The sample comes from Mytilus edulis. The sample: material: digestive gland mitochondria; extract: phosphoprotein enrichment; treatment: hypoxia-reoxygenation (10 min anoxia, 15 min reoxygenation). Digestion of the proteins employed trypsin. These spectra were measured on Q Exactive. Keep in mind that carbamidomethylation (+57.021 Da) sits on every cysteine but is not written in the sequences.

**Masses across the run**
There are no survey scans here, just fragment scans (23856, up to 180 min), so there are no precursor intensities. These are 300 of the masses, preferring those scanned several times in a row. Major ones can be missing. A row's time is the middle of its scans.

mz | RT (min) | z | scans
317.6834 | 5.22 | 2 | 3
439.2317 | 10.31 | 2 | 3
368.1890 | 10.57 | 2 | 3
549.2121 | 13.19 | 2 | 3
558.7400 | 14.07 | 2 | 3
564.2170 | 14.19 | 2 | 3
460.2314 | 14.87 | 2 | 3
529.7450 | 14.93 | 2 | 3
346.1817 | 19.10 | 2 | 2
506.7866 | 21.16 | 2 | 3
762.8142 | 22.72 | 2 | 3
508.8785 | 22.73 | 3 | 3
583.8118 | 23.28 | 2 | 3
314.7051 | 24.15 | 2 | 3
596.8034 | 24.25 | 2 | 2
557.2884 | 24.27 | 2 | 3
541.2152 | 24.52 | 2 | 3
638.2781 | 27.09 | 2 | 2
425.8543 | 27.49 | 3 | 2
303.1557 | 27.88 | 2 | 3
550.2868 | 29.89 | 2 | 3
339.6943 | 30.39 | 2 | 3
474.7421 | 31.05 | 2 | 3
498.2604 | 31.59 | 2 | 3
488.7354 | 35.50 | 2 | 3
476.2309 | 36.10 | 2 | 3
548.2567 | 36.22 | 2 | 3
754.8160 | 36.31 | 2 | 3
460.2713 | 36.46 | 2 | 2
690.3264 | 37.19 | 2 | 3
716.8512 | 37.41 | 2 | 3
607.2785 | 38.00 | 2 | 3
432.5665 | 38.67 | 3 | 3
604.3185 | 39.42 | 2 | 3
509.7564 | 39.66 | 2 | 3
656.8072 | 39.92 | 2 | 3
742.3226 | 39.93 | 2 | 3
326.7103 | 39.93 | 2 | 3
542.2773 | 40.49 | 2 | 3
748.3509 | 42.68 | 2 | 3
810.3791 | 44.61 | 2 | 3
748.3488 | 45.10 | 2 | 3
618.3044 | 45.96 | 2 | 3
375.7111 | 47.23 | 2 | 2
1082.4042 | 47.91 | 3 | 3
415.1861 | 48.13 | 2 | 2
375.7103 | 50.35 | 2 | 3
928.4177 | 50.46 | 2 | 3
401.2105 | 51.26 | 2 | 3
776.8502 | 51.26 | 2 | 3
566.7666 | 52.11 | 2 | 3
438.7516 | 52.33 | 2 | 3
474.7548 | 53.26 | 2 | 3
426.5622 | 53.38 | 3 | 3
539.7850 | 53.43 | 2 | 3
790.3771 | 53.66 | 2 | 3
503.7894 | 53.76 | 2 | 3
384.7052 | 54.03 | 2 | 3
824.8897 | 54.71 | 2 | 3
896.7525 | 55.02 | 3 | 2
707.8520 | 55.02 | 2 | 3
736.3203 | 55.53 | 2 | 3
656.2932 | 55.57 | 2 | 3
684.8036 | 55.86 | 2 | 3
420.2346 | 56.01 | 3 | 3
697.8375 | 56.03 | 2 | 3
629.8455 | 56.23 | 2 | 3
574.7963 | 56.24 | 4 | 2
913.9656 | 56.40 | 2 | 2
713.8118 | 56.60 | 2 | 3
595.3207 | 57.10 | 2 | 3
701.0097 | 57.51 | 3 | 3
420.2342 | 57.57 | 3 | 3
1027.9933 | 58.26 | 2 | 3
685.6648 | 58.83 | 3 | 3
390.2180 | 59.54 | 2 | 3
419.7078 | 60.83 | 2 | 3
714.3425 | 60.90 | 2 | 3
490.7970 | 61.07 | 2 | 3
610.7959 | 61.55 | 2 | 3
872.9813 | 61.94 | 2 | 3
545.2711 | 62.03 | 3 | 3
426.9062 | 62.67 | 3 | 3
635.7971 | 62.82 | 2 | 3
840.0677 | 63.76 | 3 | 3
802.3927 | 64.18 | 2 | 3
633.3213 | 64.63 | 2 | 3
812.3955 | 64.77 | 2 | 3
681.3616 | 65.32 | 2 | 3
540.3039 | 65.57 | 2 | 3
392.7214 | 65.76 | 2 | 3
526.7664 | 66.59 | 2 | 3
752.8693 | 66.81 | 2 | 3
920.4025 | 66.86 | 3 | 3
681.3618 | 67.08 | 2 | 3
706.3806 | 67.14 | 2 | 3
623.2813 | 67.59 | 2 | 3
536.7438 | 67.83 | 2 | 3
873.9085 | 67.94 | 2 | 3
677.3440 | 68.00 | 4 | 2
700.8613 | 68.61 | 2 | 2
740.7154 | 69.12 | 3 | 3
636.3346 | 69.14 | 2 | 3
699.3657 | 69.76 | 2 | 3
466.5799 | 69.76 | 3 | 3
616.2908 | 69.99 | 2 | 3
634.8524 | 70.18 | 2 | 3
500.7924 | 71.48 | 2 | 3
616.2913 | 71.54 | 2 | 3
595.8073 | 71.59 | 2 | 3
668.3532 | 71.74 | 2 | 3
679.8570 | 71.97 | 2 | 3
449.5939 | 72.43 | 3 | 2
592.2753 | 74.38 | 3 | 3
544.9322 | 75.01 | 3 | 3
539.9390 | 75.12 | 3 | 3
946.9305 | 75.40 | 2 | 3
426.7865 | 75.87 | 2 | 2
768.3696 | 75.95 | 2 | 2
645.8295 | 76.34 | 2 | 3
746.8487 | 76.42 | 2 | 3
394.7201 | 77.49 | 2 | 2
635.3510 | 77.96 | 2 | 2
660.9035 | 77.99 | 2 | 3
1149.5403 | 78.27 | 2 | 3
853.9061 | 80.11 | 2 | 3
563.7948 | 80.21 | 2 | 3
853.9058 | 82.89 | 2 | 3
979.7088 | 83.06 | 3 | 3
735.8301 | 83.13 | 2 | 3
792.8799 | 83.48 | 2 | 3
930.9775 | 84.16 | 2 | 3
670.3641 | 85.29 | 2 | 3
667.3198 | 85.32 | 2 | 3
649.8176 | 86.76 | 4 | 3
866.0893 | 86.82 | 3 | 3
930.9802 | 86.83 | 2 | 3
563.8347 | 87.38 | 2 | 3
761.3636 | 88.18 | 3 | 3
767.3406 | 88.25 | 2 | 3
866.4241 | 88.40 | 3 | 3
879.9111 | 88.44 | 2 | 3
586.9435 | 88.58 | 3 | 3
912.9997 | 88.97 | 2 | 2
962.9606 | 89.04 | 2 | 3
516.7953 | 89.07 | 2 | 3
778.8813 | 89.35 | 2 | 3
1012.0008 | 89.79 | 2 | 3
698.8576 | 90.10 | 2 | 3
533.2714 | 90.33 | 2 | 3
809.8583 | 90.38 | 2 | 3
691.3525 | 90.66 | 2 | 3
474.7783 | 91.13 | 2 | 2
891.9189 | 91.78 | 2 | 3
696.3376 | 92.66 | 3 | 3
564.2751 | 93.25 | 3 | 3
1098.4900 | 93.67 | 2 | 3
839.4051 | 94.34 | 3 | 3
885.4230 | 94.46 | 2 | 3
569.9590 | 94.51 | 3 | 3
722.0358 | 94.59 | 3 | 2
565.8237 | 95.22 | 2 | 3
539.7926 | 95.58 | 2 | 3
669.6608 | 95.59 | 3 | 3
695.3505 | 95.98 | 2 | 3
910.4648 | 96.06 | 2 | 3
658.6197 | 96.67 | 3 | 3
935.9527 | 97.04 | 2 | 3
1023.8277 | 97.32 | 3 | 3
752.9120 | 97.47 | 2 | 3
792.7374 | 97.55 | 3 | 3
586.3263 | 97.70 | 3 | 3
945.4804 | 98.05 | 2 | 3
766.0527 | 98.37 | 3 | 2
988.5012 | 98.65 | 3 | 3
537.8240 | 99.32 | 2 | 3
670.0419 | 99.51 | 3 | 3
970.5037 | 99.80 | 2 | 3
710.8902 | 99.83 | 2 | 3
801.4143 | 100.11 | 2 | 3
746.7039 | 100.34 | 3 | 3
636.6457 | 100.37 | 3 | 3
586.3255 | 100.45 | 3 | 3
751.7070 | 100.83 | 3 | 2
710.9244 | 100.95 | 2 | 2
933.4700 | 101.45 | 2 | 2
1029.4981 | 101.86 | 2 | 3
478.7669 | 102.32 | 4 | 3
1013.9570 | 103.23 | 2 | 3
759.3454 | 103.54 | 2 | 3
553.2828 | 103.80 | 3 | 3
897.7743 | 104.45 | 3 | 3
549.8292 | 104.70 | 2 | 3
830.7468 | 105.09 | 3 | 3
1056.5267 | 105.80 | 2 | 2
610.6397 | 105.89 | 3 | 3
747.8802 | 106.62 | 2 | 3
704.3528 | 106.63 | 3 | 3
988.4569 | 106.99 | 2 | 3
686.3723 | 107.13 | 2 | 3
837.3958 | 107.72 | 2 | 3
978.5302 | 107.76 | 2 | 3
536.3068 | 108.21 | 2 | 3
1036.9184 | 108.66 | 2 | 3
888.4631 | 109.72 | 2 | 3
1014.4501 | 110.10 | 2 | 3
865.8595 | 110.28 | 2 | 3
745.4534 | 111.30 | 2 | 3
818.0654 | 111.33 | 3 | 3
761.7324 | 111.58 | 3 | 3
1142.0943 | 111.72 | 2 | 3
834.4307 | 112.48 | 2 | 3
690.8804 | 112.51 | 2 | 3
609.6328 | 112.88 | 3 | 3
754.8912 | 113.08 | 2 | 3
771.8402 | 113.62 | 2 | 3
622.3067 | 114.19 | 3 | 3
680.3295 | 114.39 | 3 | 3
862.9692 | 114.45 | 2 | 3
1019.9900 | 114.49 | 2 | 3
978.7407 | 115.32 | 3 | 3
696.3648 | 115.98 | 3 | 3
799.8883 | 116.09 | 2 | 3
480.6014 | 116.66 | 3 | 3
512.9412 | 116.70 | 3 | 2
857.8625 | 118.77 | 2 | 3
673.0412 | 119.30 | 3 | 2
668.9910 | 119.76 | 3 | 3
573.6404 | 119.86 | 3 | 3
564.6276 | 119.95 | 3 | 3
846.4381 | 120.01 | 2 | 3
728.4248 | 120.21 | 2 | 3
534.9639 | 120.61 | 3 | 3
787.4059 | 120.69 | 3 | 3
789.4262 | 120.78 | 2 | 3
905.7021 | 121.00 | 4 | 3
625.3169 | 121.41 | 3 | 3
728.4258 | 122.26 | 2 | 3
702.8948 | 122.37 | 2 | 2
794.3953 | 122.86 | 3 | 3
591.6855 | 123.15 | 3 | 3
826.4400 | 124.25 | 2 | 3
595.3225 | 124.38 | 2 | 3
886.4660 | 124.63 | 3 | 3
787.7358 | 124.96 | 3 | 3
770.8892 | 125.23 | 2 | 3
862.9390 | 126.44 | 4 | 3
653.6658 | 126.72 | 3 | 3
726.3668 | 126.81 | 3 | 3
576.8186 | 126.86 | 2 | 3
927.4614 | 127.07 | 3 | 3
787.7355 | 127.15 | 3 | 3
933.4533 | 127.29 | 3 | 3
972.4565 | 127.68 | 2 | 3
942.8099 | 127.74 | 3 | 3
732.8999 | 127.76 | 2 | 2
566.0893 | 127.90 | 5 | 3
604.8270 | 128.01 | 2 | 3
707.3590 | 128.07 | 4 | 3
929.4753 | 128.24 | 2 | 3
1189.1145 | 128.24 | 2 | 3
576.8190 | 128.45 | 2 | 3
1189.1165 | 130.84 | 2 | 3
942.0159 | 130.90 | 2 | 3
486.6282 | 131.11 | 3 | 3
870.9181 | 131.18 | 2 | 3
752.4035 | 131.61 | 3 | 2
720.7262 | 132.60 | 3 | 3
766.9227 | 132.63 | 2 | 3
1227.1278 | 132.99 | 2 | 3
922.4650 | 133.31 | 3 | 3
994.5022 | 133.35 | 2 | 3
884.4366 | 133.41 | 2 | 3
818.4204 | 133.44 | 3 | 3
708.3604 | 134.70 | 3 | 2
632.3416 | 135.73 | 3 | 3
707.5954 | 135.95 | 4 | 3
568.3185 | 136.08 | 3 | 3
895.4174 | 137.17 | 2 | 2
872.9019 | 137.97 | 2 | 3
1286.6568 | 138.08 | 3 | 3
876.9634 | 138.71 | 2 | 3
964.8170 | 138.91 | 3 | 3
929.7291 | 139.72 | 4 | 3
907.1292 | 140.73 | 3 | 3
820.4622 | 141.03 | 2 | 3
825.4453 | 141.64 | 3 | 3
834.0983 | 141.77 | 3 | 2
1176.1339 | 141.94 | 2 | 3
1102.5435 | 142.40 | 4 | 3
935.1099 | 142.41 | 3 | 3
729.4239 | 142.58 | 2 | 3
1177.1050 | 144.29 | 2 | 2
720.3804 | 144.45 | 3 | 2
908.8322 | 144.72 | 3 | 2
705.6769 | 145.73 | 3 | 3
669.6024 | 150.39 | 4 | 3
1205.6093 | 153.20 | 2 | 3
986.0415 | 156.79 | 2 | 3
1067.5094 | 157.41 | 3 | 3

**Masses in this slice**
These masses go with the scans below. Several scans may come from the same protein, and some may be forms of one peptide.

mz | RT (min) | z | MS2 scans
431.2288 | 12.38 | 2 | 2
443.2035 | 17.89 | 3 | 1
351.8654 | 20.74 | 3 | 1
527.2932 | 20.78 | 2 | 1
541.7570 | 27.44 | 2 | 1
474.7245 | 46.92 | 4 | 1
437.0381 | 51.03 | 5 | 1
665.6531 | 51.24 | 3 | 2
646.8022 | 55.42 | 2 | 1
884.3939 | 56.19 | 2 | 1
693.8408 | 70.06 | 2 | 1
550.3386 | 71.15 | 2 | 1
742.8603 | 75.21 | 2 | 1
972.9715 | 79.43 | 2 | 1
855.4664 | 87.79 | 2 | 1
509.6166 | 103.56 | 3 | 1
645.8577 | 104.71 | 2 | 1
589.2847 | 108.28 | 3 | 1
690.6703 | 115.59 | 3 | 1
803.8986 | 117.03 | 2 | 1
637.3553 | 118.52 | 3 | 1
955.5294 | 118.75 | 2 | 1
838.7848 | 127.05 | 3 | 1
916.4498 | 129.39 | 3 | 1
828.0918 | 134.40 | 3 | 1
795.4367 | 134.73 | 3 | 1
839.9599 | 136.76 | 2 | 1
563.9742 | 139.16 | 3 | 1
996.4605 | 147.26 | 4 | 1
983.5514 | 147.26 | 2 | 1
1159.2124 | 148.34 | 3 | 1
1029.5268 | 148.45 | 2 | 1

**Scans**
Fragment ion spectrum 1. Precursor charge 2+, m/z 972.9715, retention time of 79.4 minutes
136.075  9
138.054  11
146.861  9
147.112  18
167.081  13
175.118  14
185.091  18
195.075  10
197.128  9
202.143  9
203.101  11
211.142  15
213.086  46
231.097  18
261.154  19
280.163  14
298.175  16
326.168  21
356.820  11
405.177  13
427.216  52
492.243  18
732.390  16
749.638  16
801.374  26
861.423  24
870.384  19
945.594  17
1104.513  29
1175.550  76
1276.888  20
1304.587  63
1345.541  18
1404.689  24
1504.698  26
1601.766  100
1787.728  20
Annotated peaks:
mz,ion
147.112,y1
167.081,int PS-H2O
185.091,int PS
203.101,a2
211.142,int LP
213.086,b2-H2O
231.097,b2
261.154,y2
280.163,int LPS-H2O
298.175,int LPS
326.168,b3-H2O
427.216,int PSLE
732.390,y6
801.374,y14++
861.423,y7
1104.513,y9
1175.550,y10
1304.587,y11
1504.698,y13
1601.766,y14
Match: ETLPSLEANEETEQINK, probability 99%

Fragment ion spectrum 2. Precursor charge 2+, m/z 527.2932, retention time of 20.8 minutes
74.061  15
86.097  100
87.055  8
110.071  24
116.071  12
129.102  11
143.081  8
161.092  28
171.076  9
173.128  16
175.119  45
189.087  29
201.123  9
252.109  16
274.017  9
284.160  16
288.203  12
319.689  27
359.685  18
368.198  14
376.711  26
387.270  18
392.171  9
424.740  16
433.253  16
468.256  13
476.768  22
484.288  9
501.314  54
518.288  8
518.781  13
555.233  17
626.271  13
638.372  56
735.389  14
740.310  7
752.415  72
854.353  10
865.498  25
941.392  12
Annotated peaks:
mz,ion
74.061,a1
86.097,imm L/I
87.055,imm N
110.071,imm H
161.092,a2
171.076,b2-H2O
173.128,int SL-CO
175.119,y1
189.087,b2
201.123,int SL
252.109,int NH
284.160,b3-H2O
288.203,y2
319.689,y5++
368.198,y6-NH3++
376.711,y6++
387.270,y3
424.740,y7-NH3++
433.253,y7++
468.256,y8-NH3++
476.768,y8++
484.288,y4-NH3
501.314,y4
518.288,parent-H2O++
518.781,parent-NH3++
638.372,y5
735.389,y6-NH3
752.415,y6
865.498,y7
Match: TSLNHNVIR, probability 99%

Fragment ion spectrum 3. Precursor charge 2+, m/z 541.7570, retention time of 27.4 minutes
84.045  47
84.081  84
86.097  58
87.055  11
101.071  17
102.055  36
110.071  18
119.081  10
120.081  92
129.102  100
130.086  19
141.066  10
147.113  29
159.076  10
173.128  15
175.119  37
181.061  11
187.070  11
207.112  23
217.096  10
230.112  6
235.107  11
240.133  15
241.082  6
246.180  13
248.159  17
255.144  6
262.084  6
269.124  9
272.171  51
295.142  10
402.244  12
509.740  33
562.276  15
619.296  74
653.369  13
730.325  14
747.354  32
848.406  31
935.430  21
Annotated peaks:
mz,ion
84.045,imm Q-NH3
101.071,imm Q
120.081,imm F
175.119,y1
207.112,a2
217.096,b2-H2O
235.107,b2
402.244,y3
562.276,y4
619.296,y5
730.325,y6-NH3
747.354,y6
848.406,y7
935.430,y8
Match: FSTQGCVQR, probability 99%

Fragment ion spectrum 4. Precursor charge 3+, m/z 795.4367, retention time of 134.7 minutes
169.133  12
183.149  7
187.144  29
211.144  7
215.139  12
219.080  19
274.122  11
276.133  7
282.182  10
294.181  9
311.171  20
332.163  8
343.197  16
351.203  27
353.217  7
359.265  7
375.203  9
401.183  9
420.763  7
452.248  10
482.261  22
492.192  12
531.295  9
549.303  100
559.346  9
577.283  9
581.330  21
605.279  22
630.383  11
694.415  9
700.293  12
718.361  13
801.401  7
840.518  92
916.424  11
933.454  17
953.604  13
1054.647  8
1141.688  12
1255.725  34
Annotated peaks:
mz,ion
183.149,int LP-CO
187.144,int IT-CO
211.144,int LP
215.139,int IT
219.080,b2
274.122,int IC
282.182,int PLA
311.171,int NPV
332.163,b3
353.217,int PLAA
359.265,y3
420.763,y8++
482.261,int PLAAE
492.192,b4
559.346,y5
577.283,a5
581.330,int PLAAEV
605.279,b5
630.383,y6
718.361,b6
801.401,b7-H2O
840.518,y8
916.424,b8-NH3
933.454,b8
953.604,y9
1054.647,y10
1141.688,y11
1255.725,y12
Match: AM[Oxidation]ICIITNPVNSTLPLAAEVLK, probability 99%

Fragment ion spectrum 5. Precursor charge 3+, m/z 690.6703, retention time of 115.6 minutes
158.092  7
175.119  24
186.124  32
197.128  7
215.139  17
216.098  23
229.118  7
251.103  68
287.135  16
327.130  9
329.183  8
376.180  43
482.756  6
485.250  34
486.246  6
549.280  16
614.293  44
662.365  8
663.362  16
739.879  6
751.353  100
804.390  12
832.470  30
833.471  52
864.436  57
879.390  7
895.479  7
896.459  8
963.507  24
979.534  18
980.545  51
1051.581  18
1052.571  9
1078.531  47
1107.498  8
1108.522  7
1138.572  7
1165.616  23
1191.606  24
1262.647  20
Annotated peaks:
mz,ion
158.092,y1-NH3
175.119,y1
186.124,int GK
216.098,int SQ
229.118,int LD
251.103,a2
287.135,int SQA
376.180,y5++
485.250,y3
614.293,y4
751.353,y5
864.436,y6
879.390,b8
896.459,y15++
963.507,y7
1078.531,y8
1107.498,b10
1191.606,y9
1262.647,y10
Match: DYGKESQALDVLHEYFR, probability 99%
Looks chimeric with: LTNAFGLLTLCR (2+), giving b2 215.139, b3 329.183, y4 549.280, y5 662.365, y7 832.470, y8 979.534

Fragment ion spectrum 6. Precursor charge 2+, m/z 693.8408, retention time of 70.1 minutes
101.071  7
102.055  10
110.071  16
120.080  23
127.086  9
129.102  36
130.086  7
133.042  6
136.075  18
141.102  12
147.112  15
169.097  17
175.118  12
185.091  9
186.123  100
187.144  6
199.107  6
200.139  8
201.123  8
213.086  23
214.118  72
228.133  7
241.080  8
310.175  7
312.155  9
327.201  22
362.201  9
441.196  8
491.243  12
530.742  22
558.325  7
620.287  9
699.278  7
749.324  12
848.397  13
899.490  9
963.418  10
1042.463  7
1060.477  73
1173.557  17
Annotated peaks:
mz,ion
102.055,imm E
129.102,y1-H2O
130.086,y1-NH3
147.112,y1
185.091,int PD-CO
186.123,a2
213.086,int PD
214.118,b2
310.175,b3-NH3
312.155,int PDV
327.201,b3
362.201,y4
441.196,int PDVE
491.243,y5
530.742,y10++
620.287,y6
699.278,int PDVEEE
749.324,y7
848.397,y8
963.418,y9
1042.463,y10-H2O
1060.477,y10
1173.557,y11
Match: NVLPDVEEESAGK, probability 99%

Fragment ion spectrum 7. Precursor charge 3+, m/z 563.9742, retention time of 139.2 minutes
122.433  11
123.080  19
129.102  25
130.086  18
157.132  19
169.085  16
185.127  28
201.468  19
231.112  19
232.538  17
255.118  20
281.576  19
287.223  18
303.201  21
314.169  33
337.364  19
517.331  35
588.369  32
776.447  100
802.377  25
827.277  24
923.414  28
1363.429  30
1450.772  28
Annotated peaks:
mz,ion
129.102,y1-H2O
130.086,y1-NH3
157.132,a2
185.127,b2
303.201,y3
314.169,b3
517.331,y5
588.369,y6
776.447,y8
Match: LAEMINELSTALTGVK, probability 90%

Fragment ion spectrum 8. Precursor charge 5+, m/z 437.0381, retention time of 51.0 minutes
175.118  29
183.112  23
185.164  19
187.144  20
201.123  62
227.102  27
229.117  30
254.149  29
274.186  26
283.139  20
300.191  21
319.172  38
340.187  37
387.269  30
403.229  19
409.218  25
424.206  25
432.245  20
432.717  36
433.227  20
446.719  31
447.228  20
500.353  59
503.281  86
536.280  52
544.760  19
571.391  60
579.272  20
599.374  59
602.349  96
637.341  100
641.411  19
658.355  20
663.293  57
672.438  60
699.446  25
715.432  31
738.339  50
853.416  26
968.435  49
Annotated peaks:
mz,ion
187.144,y3++
300.191,y5++
446.719,b7++
544.760,b9-NH3++
599.374,y5
738.339,b6-NH3
Match: KRPDEEHVNSYVKPELLK, probability 60%

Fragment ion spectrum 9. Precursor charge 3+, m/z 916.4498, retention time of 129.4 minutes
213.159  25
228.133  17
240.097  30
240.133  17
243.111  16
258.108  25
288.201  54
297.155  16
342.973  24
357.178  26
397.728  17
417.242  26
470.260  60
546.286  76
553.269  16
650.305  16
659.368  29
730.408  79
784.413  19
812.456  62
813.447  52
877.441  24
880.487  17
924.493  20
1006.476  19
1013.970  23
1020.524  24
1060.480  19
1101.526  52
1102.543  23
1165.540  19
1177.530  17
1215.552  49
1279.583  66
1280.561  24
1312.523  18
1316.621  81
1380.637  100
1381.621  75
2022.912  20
Annotated peaks:
mz,ion
213.159,b2
228.133,int NL
240.097,int EQ-H2O
258.108,int EQ
288.201,y2
357.178,int VEQ
417.242,y3
470.260,b4
546.286,y4
659.368,y5
730.408,y6
784.413,b7
813.447,y7-CH4SO
877.441,y7
880.487,b8-NH3
1101.526,y9-CH4SO
1165.540,y9
1279.583,y10
1316.621,y11-CH4SO
1380.637,y11
Match: LVEQISNLEQNVTNCQM[Oxidation]ALEELR, probability 99%

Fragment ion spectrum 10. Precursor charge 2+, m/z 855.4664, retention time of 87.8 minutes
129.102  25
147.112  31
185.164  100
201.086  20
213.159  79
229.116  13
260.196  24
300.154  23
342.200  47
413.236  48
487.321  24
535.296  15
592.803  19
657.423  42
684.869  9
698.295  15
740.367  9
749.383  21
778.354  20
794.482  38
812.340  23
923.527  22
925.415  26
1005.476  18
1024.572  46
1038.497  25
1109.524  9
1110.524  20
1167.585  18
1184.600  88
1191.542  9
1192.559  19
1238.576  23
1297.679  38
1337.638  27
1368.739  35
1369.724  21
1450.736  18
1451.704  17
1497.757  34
Annotated peaks:
mz,ion
129.102,y1-H2O
147.112,y1
185.164,a2
201.086,int EA
213.159,b2
229.116,int VE
260.196,y2
300.154,int VEA
342.200,b3
413.236,b4
487.321,y4
592.803,y10++
657.423,y6
684.869,y12++
740.367,y13-H2O++
749.383,y13++
794.482,y7
923.527,y8
1024.572,y9
1110.524,b10
1167.585,y10-NH3
1184.600,y10
1297.679,y11
1337.638,b12
1368.739,y12
1450.736,b13
1497.757,y13
Match: LVEALCTEHGINLLK, probability 99%

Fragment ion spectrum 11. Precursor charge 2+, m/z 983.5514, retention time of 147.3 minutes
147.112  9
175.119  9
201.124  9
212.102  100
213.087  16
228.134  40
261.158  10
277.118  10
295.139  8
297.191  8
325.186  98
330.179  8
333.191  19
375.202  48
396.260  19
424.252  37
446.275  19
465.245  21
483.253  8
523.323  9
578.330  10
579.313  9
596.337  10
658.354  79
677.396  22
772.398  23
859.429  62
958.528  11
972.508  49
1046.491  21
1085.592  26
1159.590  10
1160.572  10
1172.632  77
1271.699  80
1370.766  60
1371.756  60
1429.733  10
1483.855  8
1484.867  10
Annotated peaks:
mz,ion
147.112,y1
201.124,int SI
212.102,int PN
213.087,int PD
228.134,int NI
325.186,int PNI
333.191,y2
424.252,int PNIV
446.275,y3
465.245,b5-H2O
483.253,b5
523.323,int PNIVV
578.330,b6-H2O
579.313,b6-NH3
596.337,b6
658.354,y5
677.396,b7-H2O
772.398,y6
859.429,y7
972.508,y8
1085.592,y9
1172.632,y10
1271.699,y11
1370.766,y12
1483.855,y13
1484.867,y13 iso1
Match: LGTPNIVVSIISNPDLWK, probability 99%

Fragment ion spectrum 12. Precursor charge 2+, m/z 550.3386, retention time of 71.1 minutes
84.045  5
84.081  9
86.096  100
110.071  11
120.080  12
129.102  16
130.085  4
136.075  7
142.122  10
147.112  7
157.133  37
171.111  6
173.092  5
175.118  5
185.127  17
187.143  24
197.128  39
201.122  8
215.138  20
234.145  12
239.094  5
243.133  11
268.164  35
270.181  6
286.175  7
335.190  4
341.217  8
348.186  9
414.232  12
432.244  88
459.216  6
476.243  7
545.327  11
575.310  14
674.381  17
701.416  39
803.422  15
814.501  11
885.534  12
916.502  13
Annotated peaks:
mz,ion
84.081,imm K-NH3
86.096,imm L/I
129.102,y1-H2O
130.085,y1-NH3
147.112,y1
171.111,int IG
173.092,int TA
187.143,a2
197.128,b2-H2O
215.138,b2
234.145,y2
268.164,b3-H2O
270.181,int IGV
286.175,b3
335.190,y3
341.217,int AIGV
414.232,y4-H2O
432.244,y4
545.327,y5
701.416,y7
814.501,y8
885.534,y9
Match: ITAIGVIPTSK, probability 99%
Looks chimeric with: ALLEVVQSGGK (2+), giving b2 185.127, y4 348.186, y5 476.243, y6 575.310, y7 674.381, y8 803.422, y9 916.502

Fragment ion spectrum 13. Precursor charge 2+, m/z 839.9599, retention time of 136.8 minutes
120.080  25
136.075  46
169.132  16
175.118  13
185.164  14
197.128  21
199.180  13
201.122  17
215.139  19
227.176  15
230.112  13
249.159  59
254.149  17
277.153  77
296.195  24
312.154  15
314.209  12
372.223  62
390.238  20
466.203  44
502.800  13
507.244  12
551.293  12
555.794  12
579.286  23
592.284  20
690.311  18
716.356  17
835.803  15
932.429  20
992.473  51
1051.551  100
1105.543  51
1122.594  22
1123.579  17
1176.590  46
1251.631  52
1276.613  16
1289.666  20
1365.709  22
Annotated peaks:
mz,ion
120.080,imm F
136.075,imm Y
199.180,int IL-CO
227.176,int IL
249.159,a2
277.153,b2
372.223,y3
390.238,b3
716.356,y6
992.473,y8
1105.543,y9
1176.590,y10
1289.666,y11
Match: YILLALFESQEPQK, probability 99%

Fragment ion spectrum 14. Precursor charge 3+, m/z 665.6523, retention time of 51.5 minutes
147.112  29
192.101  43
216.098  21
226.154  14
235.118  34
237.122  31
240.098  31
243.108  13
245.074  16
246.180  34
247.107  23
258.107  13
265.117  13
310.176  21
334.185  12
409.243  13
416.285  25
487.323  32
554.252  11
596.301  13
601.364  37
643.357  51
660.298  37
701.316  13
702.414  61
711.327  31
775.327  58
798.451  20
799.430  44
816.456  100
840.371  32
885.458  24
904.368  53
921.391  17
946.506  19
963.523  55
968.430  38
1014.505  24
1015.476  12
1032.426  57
Annotated peaks:
mz,ion
147.112,y1
216.098,int NT
226.154,b2
240.098,int EQ-H2O
243.108,int NAG
245.074,int ED
246.180,y2
258.107,int EQ
416.285,y4
487.323,y5
596.301,b6-CH4SO
601.364,y6
660.298,b6
702.414,y7
711.327,b7-CH4SO
775.327,b7
798.451,y8-H2O
799.430,y8-NH3
816.456,y8
840.371,b8-CH4SO
904.368,b8
963.523,y9
968.430,b9-CH4SO
1032.426,b9
Match: KPGM[Oxidation]TEDEQFNTNAGIVK, probability 99%

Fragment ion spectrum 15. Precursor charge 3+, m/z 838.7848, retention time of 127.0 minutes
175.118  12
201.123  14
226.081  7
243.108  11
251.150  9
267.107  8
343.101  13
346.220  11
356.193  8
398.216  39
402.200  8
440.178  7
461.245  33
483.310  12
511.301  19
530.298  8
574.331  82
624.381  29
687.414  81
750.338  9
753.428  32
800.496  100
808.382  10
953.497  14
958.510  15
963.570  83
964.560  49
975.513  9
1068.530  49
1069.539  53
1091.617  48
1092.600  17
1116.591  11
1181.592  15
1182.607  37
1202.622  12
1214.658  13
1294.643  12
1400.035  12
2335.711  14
Annotated peaks:
mz,ion
175.118,y1
243.108,int NQ
251.150,int IH
356.193,int LNQ
398.216,b3
461.245,y4
511.301,b4
574.331,y5
624.381,b5
687.414,y6
753.428,b6
800.496,y7
953.497,b8
1068.530,b9
1069.539,b9 iso1
1091.617,y9
Match: FIHLLEAEDLNQQYLILNTAR, probability 99%

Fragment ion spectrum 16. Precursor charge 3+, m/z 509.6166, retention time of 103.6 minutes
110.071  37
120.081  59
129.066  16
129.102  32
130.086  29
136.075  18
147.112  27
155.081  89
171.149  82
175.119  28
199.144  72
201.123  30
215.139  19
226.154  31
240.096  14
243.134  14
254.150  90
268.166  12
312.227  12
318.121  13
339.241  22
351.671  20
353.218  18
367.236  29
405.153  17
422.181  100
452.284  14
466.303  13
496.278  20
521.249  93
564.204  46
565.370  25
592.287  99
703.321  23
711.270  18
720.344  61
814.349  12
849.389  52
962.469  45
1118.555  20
Annotated peaks:
mz,ion
155.081,int PG
171.149,a2
175.119,y1
199.144,b2
215.139,int LE-CO
243.134,int LE
254.150,int PGV
268.166,int LPG
312.227,b3
318.121,y2-NH3
351.671,y6-H2O++
367.236,int VLPG
405.153,y3-NH3
422.181,y3
466.303,b5
496.278,int PGVLE
521.249,y4
565.370,b6
592.287,y5
703.321,y6-NH3
720.344,y6
849.389,y7
962.469,y8
1118.555,y10
Match: VVLPGVLEQAVSCR, probability 99%

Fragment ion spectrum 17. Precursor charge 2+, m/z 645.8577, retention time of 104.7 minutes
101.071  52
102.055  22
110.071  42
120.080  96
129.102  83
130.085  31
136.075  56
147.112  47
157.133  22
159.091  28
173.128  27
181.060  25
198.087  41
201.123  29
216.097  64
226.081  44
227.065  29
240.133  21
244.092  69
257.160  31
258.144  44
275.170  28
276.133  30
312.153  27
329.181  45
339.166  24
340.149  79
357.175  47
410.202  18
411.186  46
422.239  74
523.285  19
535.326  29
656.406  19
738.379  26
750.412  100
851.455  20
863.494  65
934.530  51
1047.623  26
Annotated peaks:
mz,ion
101.071,a1
120.080,imm F
129.102,y1-H2O
130.085,y1-NH3
147.112,y1
173.128,int LS-CO
201.123,int LS
216.097,a2
226.081,b2-H2O
227.065,b2-NH3
244.092,b2
257.160,y2-H2O
258.144,y2-NH3
275.170,y2
276.133,int FQ
329.181,a3
339.166,b3-H2O
340.149,b3-NH3
357.175,b3
410.202,b4-H2O
411.186,b4-NH3
422.239,y3
523.285,b5-H2O
535.326,y4
738.379,b7-H2O
750.412,y6
851.455,b8-H2O
863.494,y7
934.530,y8
1047.623,y9
Match: QDLALSQIFQK, probability 99%

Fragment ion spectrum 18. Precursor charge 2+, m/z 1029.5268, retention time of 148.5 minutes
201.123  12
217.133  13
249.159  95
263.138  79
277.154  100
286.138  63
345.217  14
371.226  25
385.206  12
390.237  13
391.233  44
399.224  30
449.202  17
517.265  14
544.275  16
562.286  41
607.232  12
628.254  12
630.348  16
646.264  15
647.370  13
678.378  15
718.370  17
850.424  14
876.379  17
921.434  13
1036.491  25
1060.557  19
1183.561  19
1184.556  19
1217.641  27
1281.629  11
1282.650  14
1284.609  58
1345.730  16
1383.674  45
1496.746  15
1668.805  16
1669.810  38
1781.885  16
Annotated peaks:
mz,ion
201.123,int VT
249.159,a2
263.138,y2
277.154,b2
286.138,int LGD
385.206,int GDIV
390.237,b3
391.233,y3
399.224,int LLGD
544.275,b5-H2O
562.286,b5
678.378,y6
850.424,y8
1036.491,y10
1183.561,y11
1184.556,y11 iso1
1284.609,y12
1383.674,y13
1496.746,y14
1668.805,y16
1781.885,y17
Match: YLLGDIVTFGEGDSSIKPF, probability 99%

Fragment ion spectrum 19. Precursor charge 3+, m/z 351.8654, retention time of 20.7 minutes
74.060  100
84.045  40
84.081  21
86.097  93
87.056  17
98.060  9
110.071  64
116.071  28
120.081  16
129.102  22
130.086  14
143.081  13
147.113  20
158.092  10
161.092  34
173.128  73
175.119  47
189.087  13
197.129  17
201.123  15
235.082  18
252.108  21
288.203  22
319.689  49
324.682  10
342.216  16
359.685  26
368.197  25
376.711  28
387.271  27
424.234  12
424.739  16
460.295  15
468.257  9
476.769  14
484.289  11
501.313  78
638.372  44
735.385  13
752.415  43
The same neutral mass as scan 2, in a different charge state and at about the same time. Recurring here: that scan's y2, y3, y4, y5, y5++, y6, y6++ and y8++.
Annotated peaks:
mz,ion
74.060,a1
86.097,imm L/I
87.056,imm N
110.071,imm H
158.092,y1-NH3
161.092,a2
173.128,int SL-CO
175.119,y1
189.087,b2
201.123,int SL
252.108,int NH
288.203,y2
319.689,y5++
368.197,y6-NH3++
376.711,y6++
387.271,y3
424.739,y7-NH3++
468.257,y8-NH3++
476.769,y8++
484.289,y4-NH3
501.313,y4
638.372,y5
735.385,y6-NH3
752.415,y6
Match: TSLNHNVIR, probability 99%

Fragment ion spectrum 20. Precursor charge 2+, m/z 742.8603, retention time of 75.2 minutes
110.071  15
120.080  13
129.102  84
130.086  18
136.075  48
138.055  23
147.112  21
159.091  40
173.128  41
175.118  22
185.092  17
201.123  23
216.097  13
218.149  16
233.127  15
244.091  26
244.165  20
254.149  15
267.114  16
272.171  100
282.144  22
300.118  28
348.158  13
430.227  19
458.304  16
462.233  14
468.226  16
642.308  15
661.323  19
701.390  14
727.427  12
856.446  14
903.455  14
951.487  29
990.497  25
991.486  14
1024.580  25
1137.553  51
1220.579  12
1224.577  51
Annotated peaks:
mz,ion
120.080,imm F
129.102,y1-H2O
130.086,y1-NH3
147.112,y1
173.128,a2
201.123,b2
244.165,y2
348.158,b3
903.455,y8
990.497,y9
1137.553,y10
Match: TVM[Oxidation]FSMDLGDKPK, probability 99%

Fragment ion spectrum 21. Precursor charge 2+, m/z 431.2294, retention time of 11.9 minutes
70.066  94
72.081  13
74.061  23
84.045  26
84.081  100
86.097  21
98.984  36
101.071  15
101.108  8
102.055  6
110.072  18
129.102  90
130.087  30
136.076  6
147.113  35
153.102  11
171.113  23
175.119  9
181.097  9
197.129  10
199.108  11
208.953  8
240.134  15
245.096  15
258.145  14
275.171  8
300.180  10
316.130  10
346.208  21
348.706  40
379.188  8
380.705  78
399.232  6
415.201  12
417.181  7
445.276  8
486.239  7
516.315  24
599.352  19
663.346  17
Annotated peaks:
mz,ion
70.066,imm P
72.081,imm V
74.061,a1
84.045,imm Q-NH3
84.081,imm K-NH3
101.071,imm Q
101.108,imm K
129.102,y1-H2O
130.087,y1-NH3
147.113,y1
171.113,a2
181.097,b2-H2O
199.108,b2
245.096,int PM[Oxidation]
258.145,y2-NH3
275.171,y2
316.130,int PM[Oxidation]A
346.208,y3
348.706,y7-CH4SO++
380.705,y7++
399.232,parent-CH4SO++
415.201,int PM[Oxidation]AV
417.181,b4
445.276,y4
486.239,int PM[Oxidation]AVA
516.315,y5
599.352,y6-CH4SO
663.346,y6
Match: TPM[Oxidation]AVAQK, probability 99%

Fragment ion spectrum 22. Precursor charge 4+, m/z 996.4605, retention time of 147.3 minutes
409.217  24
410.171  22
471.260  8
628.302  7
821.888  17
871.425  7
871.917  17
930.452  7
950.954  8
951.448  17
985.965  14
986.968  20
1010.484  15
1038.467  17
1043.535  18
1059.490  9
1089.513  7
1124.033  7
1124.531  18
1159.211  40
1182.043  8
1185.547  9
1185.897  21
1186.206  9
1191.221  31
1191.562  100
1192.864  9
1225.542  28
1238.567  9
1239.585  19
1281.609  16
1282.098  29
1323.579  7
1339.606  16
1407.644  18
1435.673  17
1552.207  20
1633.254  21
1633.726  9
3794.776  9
Annotated peaks:
mz,ion
409.217,y3
410.171,b3
471.260,int PPLY
628.302,y10++
871.917,y14++
950.954,y16++
951.448,y16++ iso1
1059.490,y8
1124.531,y19++
1159.211,y30+++
1182.043,y20++
1191.562,y31+++
1225.542,y21++
1238.567,y10-NH3
1282.098,y22++
1339.606,y23++
1633.254,y28++
Match: YVM[Oxidation]PPLYSSLHDISDEFASAVCN[Deamidated]LPVTYDRDAYR at M+1, probability 90%

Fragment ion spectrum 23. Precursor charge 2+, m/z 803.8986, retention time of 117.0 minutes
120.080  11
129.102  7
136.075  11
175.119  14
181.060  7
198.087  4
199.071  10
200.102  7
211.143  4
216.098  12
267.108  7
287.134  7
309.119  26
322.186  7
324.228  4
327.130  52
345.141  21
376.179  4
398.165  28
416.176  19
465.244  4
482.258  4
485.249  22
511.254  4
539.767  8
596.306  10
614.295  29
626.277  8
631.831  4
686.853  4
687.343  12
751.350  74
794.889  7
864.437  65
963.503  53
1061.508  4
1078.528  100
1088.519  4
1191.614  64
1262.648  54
Relative to scan 5, this peptide measures about 463.21 Da lighter. The peaks in common include that scan's y3, y4, y5, y6, y7, y8, y9 and y10. Moved by the same mass: scan 5's b8 to 416.176 (b4 here).
Annotated peaks:
mz,ion
120.080,imm F
136.075,imm Y
175.119,y1
198.087,int SQ-H2O
199.071,b2-H2O
200.102,int QA
216.098,int SQ
267.108,int HE
287.134,int SQA
322.186,y2
327.130,b3-H2O
345.141,b3
398.165,b4-H2O
416.176,b4
465.244,int DVLH
482.258,y7++
485.249,y3
511.254,b5-H2O
539.767,y8++
596.306,y9++
614.295,y4
626.277,b6-H2O
631.831,y10++
686.853,y11-H2O++
687.343,y11-NH3++
751.350,y5
794.889,parent-H2O++
864.437,y6
963.503,y7
1061.508,y8-NH3
1078.528,y8
1191.614,y9
1262.648,y10
Match: ESQALDVLHEYFR, probability 99%

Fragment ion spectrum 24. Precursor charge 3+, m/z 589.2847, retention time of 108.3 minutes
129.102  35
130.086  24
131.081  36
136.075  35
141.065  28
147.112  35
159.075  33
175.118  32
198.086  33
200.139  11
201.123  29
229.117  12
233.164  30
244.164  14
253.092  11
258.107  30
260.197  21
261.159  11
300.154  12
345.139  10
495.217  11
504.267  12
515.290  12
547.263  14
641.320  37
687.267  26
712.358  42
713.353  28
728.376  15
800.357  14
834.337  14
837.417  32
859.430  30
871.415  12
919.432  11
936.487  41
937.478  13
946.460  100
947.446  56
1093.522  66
Annotated peaks:
mz,ion
129.102,y1-H2O
130.086,y1-NH3
131.081,a2
141.065,b2-H2O
147.112,y1
159.075,b2
198.086,b3-H2O
201.123,int DL-CO
229.117,int DL
233.164,int LF-CO
253.092,int HD
258.107,int AAD
260.197,y2
261.159,int LF
300.154,int ADL
345.139,int SAAD
495.217,int HDEI
504.267,y4
547.263,y9++
641.320,y5
712.358,y6
859.430,y7
946.460,y8
1093.522,y9
Match: GTGSAADLFSFAHDEIK, probability 99%

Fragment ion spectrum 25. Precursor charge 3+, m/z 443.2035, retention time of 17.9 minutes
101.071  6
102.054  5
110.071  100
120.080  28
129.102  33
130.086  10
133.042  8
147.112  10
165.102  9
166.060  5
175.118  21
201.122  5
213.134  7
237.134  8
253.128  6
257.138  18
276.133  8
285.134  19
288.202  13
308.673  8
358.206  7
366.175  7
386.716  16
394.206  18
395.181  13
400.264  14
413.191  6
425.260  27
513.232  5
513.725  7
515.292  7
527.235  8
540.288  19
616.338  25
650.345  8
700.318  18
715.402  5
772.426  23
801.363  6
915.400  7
Annotated peaks:
mz,ion
101.071,imm Q
110.071,imm H
120.080,imm F
133.042,imm C(cam)
175.118,y1
213.134,y3++
257.138,a2
276.133,int FQ
285.134,b2
288.202,y2
366.175,int DHL
395.181,b3-H2O
413.191,b3
425.260,y3
513.232,y8-H2O++
513.725,y8-NH3++
527.235,b4
540.288,y4
700.318,y5
801.363,y6
915.400,y7
Match: HFQNTCDHLR, probability 99%

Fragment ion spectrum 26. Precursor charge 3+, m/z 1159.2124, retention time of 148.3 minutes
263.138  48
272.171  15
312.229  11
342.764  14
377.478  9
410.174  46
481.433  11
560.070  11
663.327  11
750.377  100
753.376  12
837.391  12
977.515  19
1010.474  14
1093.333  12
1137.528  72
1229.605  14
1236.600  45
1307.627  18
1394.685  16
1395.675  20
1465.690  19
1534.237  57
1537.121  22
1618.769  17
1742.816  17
Annotated peaks:
mz,ion
263.138,b2
410.174,b3
750.377,y6
977.515,y8
1137.528,y9
1236.600,y10
1307.627,y11
1394.685,y12
1465.690,y13
Match: YVM[Oxidation]PPLYSSLHDISDEFASAVCNLPVTYDR, probability 90%

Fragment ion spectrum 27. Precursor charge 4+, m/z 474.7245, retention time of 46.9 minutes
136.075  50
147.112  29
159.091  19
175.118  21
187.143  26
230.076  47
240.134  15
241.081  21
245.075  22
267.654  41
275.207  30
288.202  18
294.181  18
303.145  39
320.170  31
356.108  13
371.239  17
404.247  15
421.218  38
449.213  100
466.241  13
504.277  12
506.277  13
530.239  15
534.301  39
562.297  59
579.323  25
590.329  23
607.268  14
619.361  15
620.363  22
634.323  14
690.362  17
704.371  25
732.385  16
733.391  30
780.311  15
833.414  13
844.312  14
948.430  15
Annotated peaks:
mz,ion
136.075,imm Y
147.112,y1
159.091,imm W
245.075,int ED
275.207,y2
303.145,b2-NH3
320.170,b2
404.247,y3
421.218,a3
449.213,b3
530.239,y8-H2O++
534.301,a4
562.297,b4
590.329,y4
690.362,b5
704.371,y5
833.414,y6
948.430,b7
Match: YREIQEEDENWEKK, probability 99%

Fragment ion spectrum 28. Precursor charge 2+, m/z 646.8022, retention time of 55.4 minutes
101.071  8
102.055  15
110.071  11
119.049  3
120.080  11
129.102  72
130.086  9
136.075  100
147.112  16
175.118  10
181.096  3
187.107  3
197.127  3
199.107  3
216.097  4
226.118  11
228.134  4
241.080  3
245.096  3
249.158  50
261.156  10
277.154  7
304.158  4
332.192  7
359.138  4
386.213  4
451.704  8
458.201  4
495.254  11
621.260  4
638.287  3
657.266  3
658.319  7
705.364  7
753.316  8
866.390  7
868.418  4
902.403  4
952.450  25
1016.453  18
Annotated peaks:
mz,ion
129.102,y1-H2O
130.086,y1-NH3
136.075,imm Y
147.112,y1
228.134,int LGG
245.096,int PM[Oxidation]
249.158,a2
261.156,y2
277.154,b2
332.192,y3
359.138,int GGPM[Oxidation]
451.704,y7++
495.254,y4
638.287,parent-NH3++
658.319,y5
902.403,y7
952.450,y9-CH4SO
1016.453,y9
Match: YLGGPM[Oxidation]YYANK, probability 99%

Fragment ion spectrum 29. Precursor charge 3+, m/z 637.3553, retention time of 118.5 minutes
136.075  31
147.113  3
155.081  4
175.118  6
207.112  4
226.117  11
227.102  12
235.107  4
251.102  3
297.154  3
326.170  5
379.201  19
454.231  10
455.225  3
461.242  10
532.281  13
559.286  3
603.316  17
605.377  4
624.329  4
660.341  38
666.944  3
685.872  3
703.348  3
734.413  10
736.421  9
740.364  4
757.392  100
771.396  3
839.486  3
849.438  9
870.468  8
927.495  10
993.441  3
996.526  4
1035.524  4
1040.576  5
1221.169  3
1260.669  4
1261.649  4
Annotated peaks:
mz,ion
155.081,int PG
175.118,y1
226.117,int PGA
227.102,int PE
297.154,int PGAA
326.170,int PEV
379.201,y8++
454.231,int PEVQ
455.225,int PGAAGT
461.242,y4
532.281,y5
603.316,y6
624.329,int PEVQIG
660.341,y7
740.364,b7-NH3
757.392,b7
870.468,b8
927.495,b9
1040.576,b10
Match: VGFPEVQIGILPGAAGTQR, probability 99%

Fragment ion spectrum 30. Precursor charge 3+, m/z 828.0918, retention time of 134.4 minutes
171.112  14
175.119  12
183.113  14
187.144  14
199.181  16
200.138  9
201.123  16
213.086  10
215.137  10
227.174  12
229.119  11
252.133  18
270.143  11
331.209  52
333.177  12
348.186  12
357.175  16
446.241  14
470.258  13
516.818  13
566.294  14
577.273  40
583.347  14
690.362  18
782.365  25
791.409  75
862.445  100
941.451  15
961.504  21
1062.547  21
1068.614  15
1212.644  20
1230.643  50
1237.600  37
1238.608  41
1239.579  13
Annotated peaks:
mz,ion
171.112,int VA
175.119,y1
183.113,int TV-H2O
187.144,int TI-CO
199.181,a2
201.123,int TV
215.137,int TI
227.174,b2
252.133,int PAT-H2O
270.143,int PAT
331.209,y3
357.175,int LEN
446.241,y4
470.258,b4
577.273,y5
583.347,b5
690.362,y6
791.409,y7
862.445,y8
941.451,y18-NH3++
961.504,y9
1062.547,y10
1212.644,y12-H2O
1230.643,y12
Match: LLENIYSTETSPATVATIMDVGR at M+1, probability 99%

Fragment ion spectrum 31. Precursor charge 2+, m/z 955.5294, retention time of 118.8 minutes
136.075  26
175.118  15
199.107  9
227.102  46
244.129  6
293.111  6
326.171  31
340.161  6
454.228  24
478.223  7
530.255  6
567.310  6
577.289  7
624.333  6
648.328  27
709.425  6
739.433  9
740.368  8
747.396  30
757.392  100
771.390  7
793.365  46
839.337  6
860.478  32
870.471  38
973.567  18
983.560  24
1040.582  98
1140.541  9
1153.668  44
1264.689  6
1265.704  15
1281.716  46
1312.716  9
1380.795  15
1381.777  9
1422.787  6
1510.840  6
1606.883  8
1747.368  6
Same neutral mass as scan 29, at another charge and at about the same time. Shared peaks include scan 29's b7, b8, b10 and y1.
Annotated peaks:
mz,ion
175.118,y1
199.107,int PE-CO
227.102,int PE
326.171,int PEV
454.228,int PEVQ
530.255,b5
567.310,int PEVQI
624.333,int PEVQIG
740.368,b7-NH3
757.392,b7
870.471,b8
983.560,y10
1040.582,b10
1153.668,b11
1264.689,y13-NH3
1281.716,y13
1380.795,y14
1606.883,y16
Match: VGFPEVQIGILPGAAGTQR, probability 99%

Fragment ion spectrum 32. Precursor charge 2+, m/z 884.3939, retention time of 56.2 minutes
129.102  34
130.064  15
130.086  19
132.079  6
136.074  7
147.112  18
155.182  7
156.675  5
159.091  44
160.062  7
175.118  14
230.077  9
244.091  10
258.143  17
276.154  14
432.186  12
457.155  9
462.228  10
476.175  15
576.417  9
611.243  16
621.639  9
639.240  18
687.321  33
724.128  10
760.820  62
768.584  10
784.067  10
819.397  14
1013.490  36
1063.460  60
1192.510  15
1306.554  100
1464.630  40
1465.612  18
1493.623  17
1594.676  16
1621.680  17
Compared with scan 27, this peptide measures about 128.10 Da lighter. Recurring here: scan 27's y1. Shifted by that mass: that scan's y3 to 276.154 (y2 here), y4 to 462.228 (y3 here).
Annotated peaks:
mz,ion
129.102,y1-H2O
130.086,y1-NH3
136.074,imm Y
147.112,y1
159.091,imm W
244.091,int EN
258.143,y2-H2O
276.154,y2
432.186,b3-NH3
462.228,y3
819.397,b6
1063.460,b8
1192.510,b9
1306.554,b10
1621.680,b12
Match: YREIQEEDENWEK, probability 99%

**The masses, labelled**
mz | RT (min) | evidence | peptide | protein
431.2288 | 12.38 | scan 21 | TPM[Oxidation]AVAQK | Peroxisomal bifunctional enzyme (A0A8S3QAR5)
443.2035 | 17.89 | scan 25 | HFQNTCDHLR | Vacuolar protein sorting-associated protein 35 (A0A8S3QNE7)
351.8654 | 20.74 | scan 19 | TSLNHNVIR | Uncharacterized protein (A0A8S3R3D8)
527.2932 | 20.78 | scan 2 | TSLNHNVIR | Uncharacterized protein (A0A8S3R3D8)
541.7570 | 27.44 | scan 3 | FSTQGCVQR | TRPM2 (A0A8S3TJJ3)
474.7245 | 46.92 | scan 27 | YREIQEEDENWEKK | Vacuolar protein sorting-associated protein 35 (A0A8S3QNE7)
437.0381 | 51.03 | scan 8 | KRPDEEHVNSYVKPELLK (uncertain) | TRPM2 (A0A8S3TJJ3), if the peptide is right
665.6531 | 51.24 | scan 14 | KPGM[Oxidation]TEDEQFNTNAGIVK | Malate dehydrogenase, mitochondrial (A0A8S3V8Q7)
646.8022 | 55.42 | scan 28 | YLGGPM[Oxidation]YYANK | Peroxisomal bifunctional enzyme (A0A8S3QAR5)
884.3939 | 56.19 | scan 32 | YREIQEEDENWEK | Vacuolar protein sorting-associated protein 35 (A0A8S3QNE7)
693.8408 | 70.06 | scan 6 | NVLPDVEEESAGK | Vacuolar protein sorting-associated protein 35 (A0A8S3QNE7)
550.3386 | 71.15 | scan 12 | ITAIGVIPTSK | TRPM2 (A0A8S3TJJ3)
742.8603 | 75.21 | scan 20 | TVM[Oxidation]FSMDLGDKPK | TMED2 (A0A8S3VIF2)
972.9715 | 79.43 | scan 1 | ETLPSLEANEETEQINK | Vacuolar protein sorting-associated protein 35 (A0A8S3QNE7)
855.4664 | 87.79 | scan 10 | LVEALCTEHGINLLK | 40S ribosomal protein S12 (A0A8S3QDN3)
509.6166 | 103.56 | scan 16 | VVLPGVLEQAVSCR | Vacuolar protein sorting-associated protein 35 (A0A8S3QNE7)
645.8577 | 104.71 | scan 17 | QDLALSQIFQK | TRPM2 (A0A8S3TJJ3)
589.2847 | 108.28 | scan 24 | GTGSAADLFSFAHDEIK | TRPM2 (A0A8S3TJJ3)
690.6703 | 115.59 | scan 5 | DYGKESQALDVLHEYFR | 40S ribosomal protein S12 (A0A8S3QDN3)
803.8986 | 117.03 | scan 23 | ESQALDVLHEYFR | 40S ribosomal protein S12 (A0A8S3QDN3)
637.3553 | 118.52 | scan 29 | VGFPEVQIGILPGAAGTQR | Peroxisomal bifunctional enzyme (A0A8S3QAR5)
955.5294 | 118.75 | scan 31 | VGFPEVQIGILPGAAGTQR | Peroxisomal bifunctional enzyme (A0A8S3QAR5)
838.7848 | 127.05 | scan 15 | FIHLLEAEDLNQQYLILNTAR | Vacuolar protein sorting-associated protein 35 (A0A8S3QNE7)
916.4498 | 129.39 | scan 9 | LVEQISNLEQNVTNCQM[Oxidation]ALEELR | TRPM2 (A0A8S3TJJ3)
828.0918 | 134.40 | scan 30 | LLENIYSTETSPATVATIMDVGR at M+1 | Peroxisomal bifunctional enzyme (A0A8S3QAR5)
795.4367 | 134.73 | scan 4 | AM[Oxidation]ICIITNPVNSTLPLAAEVLK | Malate dehydrogenase, mitochondrial (A0A8S3V8Q7)
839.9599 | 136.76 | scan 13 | YILLALFESQEPQK | TRPM2 (A0A8S3TJJ3)
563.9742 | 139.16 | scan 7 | LAEMINELSTALTGVK | TMED2 (A0A8S3VIF2)
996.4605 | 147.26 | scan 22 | YVM[Oxidation]PPLYSSLHDISDEFASAVCN[Deamidated]LPVTYDRDAYR at M+1 | Uncharacterized protein (A0A8S3R3D8)
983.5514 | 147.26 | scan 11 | LGTPNIVVSIISNPDLWK | TRPM2 (A0A8S3TJJ3)
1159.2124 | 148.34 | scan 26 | YVM[Oxidation]PPLYSSLHDISDEFASAVCNLPVTYDR | Uncharacterized protein (A0A8S3R3D8)
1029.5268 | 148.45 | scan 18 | YLLGDIVTFGEGDSSIKPF | Uncharacterized protein (A0A8S3R3D8)

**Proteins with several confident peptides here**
- Scans 1, 6, 15, 16, 25, 27 and 32: 7 peptides of Vacuolar protein sorting-associated protein 35 (MEDL_10912, A0A8S3QNE7). These scans cover residues 161-173, 245-258, 498-518, 547-560 and 755-781 of its 799 residues.
- Scans 2, 18, 19, 22 and 26: 4 peptides of Uncharacterized protein (MEDL_18151, A0A8S3R3D8). These scans cover residues 100-118, 133-141 and 154-187 of its 199 residues.
- Scans 3, 9, 11, 12, 13, 17 and 24: 7 peptides of TRPM2 (MEDL_43346, A0A8S3TJJ3). These scans cover residues 48-56, 85-102, 175-185, 304-320, 395-408, 429-439 and 1217-1239 of its 1274 residues. Scan 8 may belong here too.
- Scans 4 and 14: 2 peptides of Malate dehydrogenase, mitochondrial (MEDL_62807, A0A8S3V8Q7). These scans cover residues 110-127 and 140-161 of its 341 residues.
- Scans 5, 10 and 23: 3 peptides of 40S ribosomal protein S12 (MEDL_8657, A0A8S3QDN3). These scans cover residues 131-145 and 180-196 of its 199 residues.
- Scans 7 and 20: 2 peptides of TMED2 (MEDL_67900, A0A8S3VIF2). These scans cover residues 108-120 and 134-149 of its 205 residues.
- Scans 21, 28, 29, 30 and 31: 4 peptides of Peroxisomal bifunctional enzyme (MEDL_8554, A0A8S3QAR5). These scans cover residues 118-136, 350-357, 441-463 and 657-667 of its 717 residues.